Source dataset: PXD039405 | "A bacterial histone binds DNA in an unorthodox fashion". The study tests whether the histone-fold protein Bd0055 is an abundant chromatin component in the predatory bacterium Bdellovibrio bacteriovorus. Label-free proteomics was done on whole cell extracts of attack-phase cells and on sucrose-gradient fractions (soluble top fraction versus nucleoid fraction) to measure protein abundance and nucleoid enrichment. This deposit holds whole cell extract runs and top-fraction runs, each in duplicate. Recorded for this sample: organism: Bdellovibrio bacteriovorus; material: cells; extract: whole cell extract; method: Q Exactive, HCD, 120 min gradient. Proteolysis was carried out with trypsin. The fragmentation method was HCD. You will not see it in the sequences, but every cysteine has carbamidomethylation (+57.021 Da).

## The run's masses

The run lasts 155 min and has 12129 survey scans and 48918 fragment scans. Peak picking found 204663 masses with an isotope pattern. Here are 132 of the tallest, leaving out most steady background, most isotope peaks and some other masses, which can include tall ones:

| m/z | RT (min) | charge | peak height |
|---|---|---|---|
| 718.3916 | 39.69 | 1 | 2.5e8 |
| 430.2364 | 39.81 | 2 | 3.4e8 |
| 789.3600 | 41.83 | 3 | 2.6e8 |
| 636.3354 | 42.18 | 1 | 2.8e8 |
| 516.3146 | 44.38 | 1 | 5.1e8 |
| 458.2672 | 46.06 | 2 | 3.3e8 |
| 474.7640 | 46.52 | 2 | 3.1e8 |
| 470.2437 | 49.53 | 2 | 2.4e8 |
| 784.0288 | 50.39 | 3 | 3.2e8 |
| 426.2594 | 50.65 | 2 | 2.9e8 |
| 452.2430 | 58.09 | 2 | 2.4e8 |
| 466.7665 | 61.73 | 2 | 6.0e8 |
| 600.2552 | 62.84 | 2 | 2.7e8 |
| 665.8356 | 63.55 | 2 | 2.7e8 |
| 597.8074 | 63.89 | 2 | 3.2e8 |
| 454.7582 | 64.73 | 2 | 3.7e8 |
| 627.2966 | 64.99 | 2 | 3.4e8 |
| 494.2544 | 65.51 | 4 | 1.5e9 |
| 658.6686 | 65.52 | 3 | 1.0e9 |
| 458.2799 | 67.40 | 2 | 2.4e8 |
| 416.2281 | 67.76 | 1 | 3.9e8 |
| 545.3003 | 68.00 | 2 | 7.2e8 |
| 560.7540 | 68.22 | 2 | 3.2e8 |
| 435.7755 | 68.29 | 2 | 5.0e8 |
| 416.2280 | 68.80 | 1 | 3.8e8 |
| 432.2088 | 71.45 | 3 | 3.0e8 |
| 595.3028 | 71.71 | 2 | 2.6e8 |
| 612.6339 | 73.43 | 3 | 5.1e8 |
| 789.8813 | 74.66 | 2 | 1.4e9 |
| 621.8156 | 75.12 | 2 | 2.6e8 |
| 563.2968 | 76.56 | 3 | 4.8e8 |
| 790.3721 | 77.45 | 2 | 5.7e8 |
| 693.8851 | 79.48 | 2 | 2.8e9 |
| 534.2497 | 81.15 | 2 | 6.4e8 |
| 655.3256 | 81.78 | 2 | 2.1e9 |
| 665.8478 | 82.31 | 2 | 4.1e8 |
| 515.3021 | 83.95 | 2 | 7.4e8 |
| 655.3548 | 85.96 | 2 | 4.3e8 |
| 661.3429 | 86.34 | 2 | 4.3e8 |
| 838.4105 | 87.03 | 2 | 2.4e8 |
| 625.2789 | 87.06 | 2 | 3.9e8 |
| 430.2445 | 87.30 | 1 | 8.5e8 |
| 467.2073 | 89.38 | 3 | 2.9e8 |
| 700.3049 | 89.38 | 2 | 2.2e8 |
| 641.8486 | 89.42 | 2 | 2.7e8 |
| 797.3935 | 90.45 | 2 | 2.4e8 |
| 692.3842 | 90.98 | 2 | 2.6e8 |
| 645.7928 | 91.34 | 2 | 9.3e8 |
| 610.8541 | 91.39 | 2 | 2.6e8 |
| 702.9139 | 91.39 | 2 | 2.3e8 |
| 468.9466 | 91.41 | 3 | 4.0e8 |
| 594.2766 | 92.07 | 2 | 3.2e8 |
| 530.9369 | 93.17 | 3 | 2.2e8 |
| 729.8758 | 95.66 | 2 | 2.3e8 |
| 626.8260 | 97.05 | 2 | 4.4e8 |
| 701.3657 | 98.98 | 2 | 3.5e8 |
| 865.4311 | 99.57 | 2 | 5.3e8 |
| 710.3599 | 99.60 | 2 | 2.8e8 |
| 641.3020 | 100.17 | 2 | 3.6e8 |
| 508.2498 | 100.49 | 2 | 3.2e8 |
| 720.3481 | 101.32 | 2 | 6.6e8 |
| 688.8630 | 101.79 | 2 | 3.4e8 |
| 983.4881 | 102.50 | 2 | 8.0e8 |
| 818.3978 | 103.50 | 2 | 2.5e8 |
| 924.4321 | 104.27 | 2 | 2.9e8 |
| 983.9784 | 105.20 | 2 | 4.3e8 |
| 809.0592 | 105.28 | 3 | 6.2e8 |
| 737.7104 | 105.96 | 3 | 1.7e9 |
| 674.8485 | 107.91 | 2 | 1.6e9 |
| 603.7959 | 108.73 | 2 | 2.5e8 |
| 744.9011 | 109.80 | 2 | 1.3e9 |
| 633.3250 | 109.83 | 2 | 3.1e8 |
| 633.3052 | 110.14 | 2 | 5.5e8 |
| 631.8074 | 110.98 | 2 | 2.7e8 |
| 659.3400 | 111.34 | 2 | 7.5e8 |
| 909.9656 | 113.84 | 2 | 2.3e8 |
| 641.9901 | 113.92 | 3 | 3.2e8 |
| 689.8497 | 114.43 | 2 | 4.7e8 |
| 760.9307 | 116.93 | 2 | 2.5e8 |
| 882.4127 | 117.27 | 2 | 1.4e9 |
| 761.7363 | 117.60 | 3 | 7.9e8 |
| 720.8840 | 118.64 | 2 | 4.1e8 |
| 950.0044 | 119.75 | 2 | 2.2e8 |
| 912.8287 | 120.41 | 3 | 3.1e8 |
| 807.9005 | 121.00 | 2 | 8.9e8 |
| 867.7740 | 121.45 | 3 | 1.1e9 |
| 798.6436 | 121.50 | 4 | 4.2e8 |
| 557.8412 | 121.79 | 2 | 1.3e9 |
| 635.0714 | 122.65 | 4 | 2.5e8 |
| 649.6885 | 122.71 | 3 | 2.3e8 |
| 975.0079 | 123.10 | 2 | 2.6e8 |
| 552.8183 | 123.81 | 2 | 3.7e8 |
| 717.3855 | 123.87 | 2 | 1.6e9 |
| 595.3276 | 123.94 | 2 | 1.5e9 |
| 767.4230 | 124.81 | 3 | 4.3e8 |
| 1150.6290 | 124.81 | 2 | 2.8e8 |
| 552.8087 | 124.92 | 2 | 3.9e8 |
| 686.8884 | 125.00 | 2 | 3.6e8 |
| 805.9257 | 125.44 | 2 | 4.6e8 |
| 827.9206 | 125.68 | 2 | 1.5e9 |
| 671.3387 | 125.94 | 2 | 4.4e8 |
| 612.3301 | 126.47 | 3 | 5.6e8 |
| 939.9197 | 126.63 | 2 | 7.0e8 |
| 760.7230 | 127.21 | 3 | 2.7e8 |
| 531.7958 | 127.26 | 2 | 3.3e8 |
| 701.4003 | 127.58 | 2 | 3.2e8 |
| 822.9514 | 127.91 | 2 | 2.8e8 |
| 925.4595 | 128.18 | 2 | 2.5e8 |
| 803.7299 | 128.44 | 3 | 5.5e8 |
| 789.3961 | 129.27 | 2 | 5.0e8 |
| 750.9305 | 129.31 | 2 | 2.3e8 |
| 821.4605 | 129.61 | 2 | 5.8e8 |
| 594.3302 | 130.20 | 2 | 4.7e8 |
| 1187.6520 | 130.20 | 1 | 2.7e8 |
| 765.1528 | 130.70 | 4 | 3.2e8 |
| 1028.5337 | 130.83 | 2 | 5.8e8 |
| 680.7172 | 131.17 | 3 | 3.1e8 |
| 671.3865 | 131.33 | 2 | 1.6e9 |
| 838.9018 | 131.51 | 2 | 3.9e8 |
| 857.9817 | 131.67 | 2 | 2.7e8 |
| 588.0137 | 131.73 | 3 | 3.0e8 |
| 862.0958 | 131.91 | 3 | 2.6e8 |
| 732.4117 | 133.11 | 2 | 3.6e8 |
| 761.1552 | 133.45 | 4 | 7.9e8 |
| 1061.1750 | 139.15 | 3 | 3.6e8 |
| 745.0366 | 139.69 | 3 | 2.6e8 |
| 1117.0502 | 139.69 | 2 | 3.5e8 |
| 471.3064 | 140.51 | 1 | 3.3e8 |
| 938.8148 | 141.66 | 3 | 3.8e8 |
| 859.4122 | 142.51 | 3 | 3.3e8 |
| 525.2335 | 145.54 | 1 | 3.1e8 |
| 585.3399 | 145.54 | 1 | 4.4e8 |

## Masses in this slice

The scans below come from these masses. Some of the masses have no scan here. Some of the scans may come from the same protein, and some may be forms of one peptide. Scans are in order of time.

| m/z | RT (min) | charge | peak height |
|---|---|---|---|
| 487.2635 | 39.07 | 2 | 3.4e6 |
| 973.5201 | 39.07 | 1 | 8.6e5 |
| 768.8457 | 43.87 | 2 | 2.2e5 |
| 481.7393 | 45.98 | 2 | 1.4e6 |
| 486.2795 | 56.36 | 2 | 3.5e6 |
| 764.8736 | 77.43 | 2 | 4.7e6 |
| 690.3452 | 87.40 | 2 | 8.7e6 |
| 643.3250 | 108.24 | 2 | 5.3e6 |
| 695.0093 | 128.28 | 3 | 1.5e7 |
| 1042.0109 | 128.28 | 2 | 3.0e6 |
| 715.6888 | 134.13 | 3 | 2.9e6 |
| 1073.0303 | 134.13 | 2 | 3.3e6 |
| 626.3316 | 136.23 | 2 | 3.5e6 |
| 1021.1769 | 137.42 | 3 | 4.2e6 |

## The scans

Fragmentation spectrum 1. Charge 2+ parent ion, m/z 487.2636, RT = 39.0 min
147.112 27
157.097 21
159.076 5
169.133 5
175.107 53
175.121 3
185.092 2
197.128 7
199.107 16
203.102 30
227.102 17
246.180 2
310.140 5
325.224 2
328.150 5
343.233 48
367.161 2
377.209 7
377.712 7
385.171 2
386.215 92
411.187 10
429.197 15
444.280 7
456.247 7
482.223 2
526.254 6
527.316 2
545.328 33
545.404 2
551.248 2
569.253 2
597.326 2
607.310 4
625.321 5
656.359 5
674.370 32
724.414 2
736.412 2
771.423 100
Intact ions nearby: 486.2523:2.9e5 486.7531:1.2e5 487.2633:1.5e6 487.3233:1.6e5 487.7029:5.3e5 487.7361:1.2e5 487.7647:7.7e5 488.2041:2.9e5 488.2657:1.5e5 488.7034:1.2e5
Call: TTPETTPVK (very high, 99%)
Source protein: TIGR03545 family protein (Bd2946, Q6MJ40)
Peak assignments: y1 (147.11), PV-CO internal (169.13), a2 (175.11), b2-H2O (185.09), PV internal (197.13), TP internal (199.11), b2 (203.10), PE internal (227.10), y2 (246.18), TPE-H2O internal (310.14), y3-H2O (325.22), TPE internal (328.15), y3 (343.23), y7-H2O²⁺ (377.21), y7²⁺ (386.22), b4-H2O (411.19), b4 (429.20), y4 (444.28), y5-H2O (527.32), y5 (545.33), PETTPV internal (625.32), y6-H2O (656.36), y6 (674.37), y7 (771.42)

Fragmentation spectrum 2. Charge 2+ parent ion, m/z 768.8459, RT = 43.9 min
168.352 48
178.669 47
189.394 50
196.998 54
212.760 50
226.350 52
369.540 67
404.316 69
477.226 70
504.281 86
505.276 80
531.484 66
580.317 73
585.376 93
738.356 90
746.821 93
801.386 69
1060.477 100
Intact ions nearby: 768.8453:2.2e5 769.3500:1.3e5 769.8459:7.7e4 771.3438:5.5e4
Call: unidentified

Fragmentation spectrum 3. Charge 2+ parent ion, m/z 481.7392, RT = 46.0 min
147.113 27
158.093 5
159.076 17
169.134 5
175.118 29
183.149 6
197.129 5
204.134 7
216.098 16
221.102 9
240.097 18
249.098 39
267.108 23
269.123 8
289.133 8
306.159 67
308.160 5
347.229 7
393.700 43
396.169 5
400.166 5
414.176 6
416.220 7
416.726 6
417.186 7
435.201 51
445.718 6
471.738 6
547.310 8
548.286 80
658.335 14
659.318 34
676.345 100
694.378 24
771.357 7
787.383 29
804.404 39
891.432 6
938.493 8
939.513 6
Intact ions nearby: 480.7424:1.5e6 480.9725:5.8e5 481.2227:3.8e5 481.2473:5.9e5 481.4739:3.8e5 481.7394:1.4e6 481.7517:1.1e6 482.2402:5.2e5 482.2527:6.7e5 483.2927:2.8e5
Call: ASQQLEMR (very high, 99%)
Source protein: Adventurous gliding motility protein U (agmU, Q6MMZ1)
Peak assignments: y1-NH3 (158.09), b2 (159.08), y1 (175.12), SQ internal (216.10), b3-H2O (269.12), y2-NH3 (289.13), y2 (306.16), y6-H2O²⁺ (393.70), y3-H2O (417.19), y3 (435.20), y4 (548.29), y5-H2O (658.34), y5-NH3 (659.32), y5 (676.35), y6 (804.40), y7 (891.43)

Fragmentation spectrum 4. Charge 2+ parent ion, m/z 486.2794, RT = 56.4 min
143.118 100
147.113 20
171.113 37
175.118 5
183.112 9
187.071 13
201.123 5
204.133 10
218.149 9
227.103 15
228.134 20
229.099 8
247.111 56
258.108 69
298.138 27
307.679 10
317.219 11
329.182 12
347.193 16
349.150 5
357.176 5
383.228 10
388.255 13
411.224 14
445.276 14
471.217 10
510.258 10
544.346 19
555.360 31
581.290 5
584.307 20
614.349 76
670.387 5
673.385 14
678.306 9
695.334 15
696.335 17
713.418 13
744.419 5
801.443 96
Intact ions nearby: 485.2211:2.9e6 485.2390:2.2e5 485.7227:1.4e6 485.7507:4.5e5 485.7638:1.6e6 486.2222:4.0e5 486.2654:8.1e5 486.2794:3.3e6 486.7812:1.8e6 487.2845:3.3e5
Call: AVGAEVNIAK (very high, 99%)
Source protein: TIGR03545 family protein (Bd2946, Q6MJ40)
Peak assignments: a2 (143.12), y1 (147.11), b2 (171.11), y2-NH3 (201.12), y2 (218.15), b3 (228.13), y4 (445.28), y5 (544.35), y6 (673.39), y7 (744.42), y8 (801.44)
Probable co-eluting peptide: AGEVPEAIGK (2+), giving y2 (204.13), b3 (258.11), y3 (317.22), b4 (357.18), y4 (388.26), y6 (614.35), y7 (713.42)

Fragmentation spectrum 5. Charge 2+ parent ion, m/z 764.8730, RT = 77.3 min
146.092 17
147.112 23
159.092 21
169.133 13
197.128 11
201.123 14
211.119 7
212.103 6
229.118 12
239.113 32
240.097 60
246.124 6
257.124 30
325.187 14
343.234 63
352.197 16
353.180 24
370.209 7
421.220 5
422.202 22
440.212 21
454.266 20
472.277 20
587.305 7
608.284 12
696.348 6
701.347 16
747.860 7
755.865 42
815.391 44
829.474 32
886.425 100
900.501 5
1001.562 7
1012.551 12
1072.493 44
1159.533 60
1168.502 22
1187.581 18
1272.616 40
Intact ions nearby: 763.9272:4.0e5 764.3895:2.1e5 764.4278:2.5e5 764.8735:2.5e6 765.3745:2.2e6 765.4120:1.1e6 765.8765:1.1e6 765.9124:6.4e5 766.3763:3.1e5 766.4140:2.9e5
Call: QQLSWANNDEPVK (very high, 99%)
Source protein: Pilus assembly protein TadC (AZI87_09050, A0A162H5R4)
Peak assignments: y1 (147.11), immonium W (159.09), PV-CO internal (169.13), PV internal (197.13), LS internal (201.12), b2-H2O (239.11), b2-NH3 (240.10), b2 (257.12), y3 (343.23), b3-H2O (352.20), b3-NH3 (353.18), b3 (370.21), b4-NH3 (440.21), y4-H2O (454.27), y4 (472.28), y5 (587.31), b6-H2O (696.35), y6 (701.35), parent-H2O²⁺ (755.87), y7 (815.39), y8 (886.43), y9 (1072.49), y10 (1159.53), b10-H2O (1168.50), y11 (1272.62)

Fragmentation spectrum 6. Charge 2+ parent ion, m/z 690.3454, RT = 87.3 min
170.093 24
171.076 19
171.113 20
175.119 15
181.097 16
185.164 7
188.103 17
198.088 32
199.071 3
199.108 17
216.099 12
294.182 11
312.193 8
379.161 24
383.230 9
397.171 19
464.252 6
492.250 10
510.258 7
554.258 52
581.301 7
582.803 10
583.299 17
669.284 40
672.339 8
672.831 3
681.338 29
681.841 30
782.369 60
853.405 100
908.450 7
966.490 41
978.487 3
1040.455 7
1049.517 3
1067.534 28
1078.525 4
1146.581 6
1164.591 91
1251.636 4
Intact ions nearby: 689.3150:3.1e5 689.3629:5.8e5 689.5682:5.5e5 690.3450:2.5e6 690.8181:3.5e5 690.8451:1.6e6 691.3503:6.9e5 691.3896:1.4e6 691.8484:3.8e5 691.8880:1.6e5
Call: QSPTLALDSYER (very high, 99%)
Source protein: Adventurous gliding motility protein U (agmU, Q6MMZ1)
Peak assignments: PT-CO internal (171.11), y1 (175.12), PT-H2O internal (181.10), a2 (188.10), b2-H2O (198.09), b2-NH3 (199.07), PT internal (199.11), b2 (216.10), PTL-H2O internal (294.18), PTL internal (312.19), PTLA internal (383.23), b4-NH3 (397.17), b5-NH3 (510.26), y4 (554.26), y10²⁺ (582.80), y5 (669.28), parent-H2O²⁺ (681.34), parent-H2O²⁺+i (681.84), y6 (782.37), y7 (853.41), y8 (966.49), y9 (1067.53), y10-H2O (1146.58), y10 (1164.59)

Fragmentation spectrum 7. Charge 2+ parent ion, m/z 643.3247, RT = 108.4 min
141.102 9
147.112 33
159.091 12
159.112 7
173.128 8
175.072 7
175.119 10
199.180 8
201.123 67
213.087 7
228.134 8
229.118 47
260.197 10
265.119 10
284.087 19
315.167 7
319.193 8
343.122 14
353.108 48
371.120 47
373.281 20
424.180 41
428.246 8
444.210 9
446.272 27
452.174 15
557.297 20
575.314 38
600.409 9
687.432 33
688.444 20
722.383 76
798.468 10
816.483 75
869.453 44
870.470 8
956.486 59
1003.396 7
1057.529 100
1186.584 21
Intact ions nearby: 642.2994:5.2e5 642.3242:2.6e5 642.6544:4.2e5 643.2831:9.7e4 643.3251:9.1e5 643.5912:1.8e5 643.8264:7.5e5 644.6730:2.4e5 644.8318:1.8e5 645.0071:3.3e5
Call: VETSFFEASLR (very high, 99%)
Source protein: TIGR03545 family protein (Bd2946, Q6MJ40)
Peak assignments: y1 (175.12), a2 (201.12), b2 (229.12), y4 (446.27), y5-H2O (557.30), y5 (575.31), y6 (722.38), y7 (869.45), y8 (956.49), y9 (1057.53), y10 (1186.58)

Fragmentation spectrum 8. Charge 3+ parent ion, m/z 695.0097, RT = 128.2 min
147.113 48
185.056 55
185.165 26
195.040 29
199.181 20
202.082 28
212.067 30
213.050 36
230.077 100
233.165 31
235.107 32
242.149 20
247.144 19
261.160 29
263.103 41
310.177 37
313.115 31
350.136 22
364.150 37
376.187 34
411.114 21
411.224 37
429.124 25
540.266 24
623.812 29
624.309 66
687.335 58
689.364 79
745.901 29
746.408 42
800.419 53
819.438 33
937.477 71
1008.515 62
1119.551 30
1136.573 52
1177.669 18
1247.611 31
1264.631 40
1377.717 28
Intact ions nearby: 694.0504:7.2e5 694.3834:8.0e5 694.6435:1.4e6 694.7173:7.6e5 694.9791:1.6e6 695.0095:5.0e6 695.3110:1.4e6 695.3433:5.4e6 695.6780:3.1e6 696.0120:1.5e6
Call: DNTDFLLQQAHLFETYK (very high, 99%)
Source protein: Adventurous gliding motility protein U (agmU, Q6MMZ1)
Peak assignments: y1 (147.11), a2 (202.08), b2-H2O (212.07), b2-NH3 (213.05), b2 (230.08), FL-CO internal (233.17), DF-CO internal (235.11), LQ internal (242.15), FL internal (261.16), DF internal (263.10), y2 (310.18), b3-H2O (313.12), TDF internal (364.15), DFL internal (376.19), y3 (411.22), b4-NH3 (429.12), y4 (540.27), y10-H2O²⁺ (623.81), y10-NH3²⁺ (624.31), y5 (687.34), y11²⁺ (689.36), y12²⁺ (745.90), y12²⁺+i (746.41), y6 (800.42), y13²⁺ (819.44), y7 (937.48), y8 (1008.52), y9-NH3 (1119.55), y9 (1136.57), y10-NH3 (1247.61), y10 (1264.63), y11 (1377.72)

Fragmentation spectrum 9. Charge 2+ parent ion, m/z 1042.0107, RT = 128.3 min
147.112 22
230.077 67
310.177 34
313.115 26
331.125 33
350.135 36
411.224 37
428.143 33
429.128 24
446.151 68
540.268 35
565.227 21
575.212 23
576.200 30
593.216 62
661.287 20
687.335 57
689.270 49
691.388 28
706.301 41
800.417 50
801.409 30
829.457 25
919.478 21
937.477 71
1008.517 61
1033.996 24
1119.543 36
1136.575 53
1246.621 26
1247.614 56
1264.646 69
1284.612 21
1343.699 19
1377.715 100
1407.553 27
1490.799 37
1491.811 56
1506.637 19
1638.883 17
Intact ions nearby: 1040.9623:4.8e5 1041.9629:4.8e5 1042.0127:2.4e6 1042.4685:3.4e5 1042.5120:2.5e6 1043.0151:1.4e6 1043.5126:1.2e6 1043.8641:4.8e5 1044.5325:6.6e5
The same neutral mass as scan 8, in a different charge state and at about the same time. The peaks in common include that scan's y4, y5, y6, y7, y8, y9, y10 and y11.
Call: DNTDFLLQQAHLFETYK (very high, 99%)
Source protein: Adventurous gliding motility protein U (agmU, Q6MMZ1)
Peak assignments: y1 (147.11), b2 (230.08), y2 (310.18), b3-H2O (313.12), b3 (331.13), y3 (411.22), b4-H2O (428.14), b4-NH3 (429.13), b4 (446.15), y4 (540.27), a5 (565.23), b5-H2O (575.21), b5-NH3 (576.20), b5 (593.22), y5 (687.34), b6-NH3 (689.27), b6 (706.30), y6 (800.42), y7-H2O (919.48), y7 (937.48), y8 (1008.52), y9-NH3 (1119.54), y9 (1136.58), y10-H2O (1246.62), y10-NH3 (1247.61), y10 (1264.65), y11 (1377.72), y12 (1490.80), y12+i (1491.81)

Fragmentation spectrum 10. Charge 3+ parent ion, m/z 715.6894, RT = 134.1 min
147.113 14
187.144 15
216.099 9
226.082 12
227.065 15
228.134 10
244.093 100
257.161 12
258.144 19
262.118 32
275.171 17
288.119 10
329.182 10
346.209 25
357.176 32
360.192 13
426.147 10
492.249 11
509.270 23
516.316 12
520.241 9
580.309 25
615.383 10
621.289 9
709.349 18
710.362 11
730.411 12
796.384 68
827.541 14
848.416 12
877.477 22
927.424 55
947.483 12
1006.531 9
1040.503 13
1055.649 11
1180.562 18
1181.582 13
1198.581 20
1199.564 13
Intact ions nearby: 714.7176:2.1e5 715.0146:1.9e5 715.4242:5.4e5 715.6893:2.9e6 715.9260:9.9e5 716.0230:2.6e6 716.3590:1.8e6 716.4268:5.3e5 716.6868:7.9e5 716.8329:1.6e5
Call: DQLYTLNVGTLMSEAYAQK (very high, 99%)
Source protein: Adventurous gliding motility protein U (agmU, Q6MMZ1)
Peak assignments: y1 (147.11), a2 (216.10), b2-H2O (226.08), b2-NH3 (227.07), LN internal (228.13), b2 (244.09), y2-H2O (257.16), y2-NH3 (258.14), y2 (275.17), SEA internal (288.12), a3 (329.18), y3 (346.21), b3 (357.18), y4-NH3 (492.25), y4 (509.27), b4 (520.24), y5 (580.31), b5 (621.29), y6 (709.35), y7 (796.38), b7 (848.42), y8 (927.42), b8 (947.48), y9 (1040.50), y11-H2O (1180.56), y11 (1198.58)

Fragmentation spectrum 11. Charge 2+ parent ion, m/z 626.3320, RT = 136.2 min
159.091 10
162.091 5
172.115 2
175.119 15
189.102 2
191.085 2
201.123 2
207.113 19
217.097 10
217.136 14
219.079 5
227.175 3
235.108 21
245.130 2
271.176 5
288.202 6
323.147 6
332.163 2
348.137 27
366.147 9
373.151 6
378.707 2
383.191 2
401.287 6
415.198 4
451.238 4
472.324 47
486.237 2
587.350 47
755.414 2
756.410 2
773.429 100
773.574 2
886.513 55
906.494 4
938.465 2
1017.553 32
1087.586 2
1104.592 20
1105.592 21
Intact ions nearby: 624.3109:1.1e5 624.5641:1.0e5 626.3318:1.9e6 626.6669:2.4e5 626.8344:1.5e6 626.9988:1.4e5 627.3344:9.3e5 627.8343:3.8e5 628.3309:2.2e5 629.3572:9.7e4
Call: FSMLWDALLR (very high, 99%)
Source protein: TIGR03545 family protein (Bd2946, Q6MJ40)
Peak assignments: immonium W (159.09), y1 (175.12), SM-CO internal (191.09), a2 (207.11), b2-H2O (217.10), ML-CO internal (217.14), SM internal (219.08), LL internal (227.18), b2 (235.11), ML internal (245.13), y2-NH3 (271.18), y2 (288.20), SML internal (332.16), b3-H2O (348.14), b3 (366.15), WDA internal (373.15), y6-NH3²⁺ (378.71), y3 (401.29), LWD internal (415.20), y4 (472.32), LWDA internal (486.24), y5 (587.35), y6-H2O (755.41), y6-NH3 (756.41), y6 (773.43), y7 (886.51), y8 (1017.55), y9 (1104.59), y9+i (1105.59)

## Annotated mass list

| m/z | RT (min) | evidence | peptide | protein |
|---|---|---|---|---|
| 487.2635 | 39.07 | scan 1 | TTPETTPVK | TIGR03545 family protein (Q6MJ40) |
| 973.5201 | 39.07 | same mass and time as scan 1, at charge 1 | TTPETTPVK | TIGR03545 family protein (Q6MJ40) |
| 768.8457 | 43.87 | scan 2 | no label | - |
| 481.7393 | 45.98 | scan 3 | ASQQLEMR | agmU |
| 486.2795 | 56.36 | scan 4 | AVGAEVNIAK | TIGR03545 family protein (Q6MJ40) |
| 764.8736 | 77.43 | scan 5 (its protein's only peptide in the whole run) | QQLSWANNDEPVK | Pilus assembly protein TadC (A0A162H5R4) (rests on one peptide) |
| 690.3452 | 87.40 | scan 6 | QSPTLALDSYER | agmU |
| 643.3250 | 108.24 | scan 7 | VETSFFEASLR | TIGR03545 family protein (Q6MJ40) |
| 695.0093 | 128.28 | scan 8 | DNTDFLLQQAHLFETYK | agmU |
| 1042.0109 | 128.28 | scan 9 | DNTDFLLQQAHLFETYK | agmU |
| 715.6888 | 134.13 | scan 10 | DQLYTLNVGTLMSEAYAQK | agmU |
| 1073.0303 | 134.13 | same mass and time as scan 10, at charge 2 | DQLYTLNVGTLMSEAYAQK | agmU |
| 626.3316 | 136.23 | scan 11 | FSMLWDALLR | TIGR03545 family protein (Q6MJ40) |
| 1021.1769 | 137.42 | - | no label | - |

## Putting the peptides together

- Scans 1, 4, 7 and 11: 4 peptides of TIGR03545 family protein (Bd2946, Q6MJ40). These scans cover residues 2-10, 56-76 and 100-109 of its 651 residues.
- Scans 3, 6, 8, 9 and 10: 4 peptides of Adventurous gliding motility protein U (agmU, Q6MMZ1). These scans cover residues 1136-1154, 1173-1201 and 1205-1212 of its 1237 residues.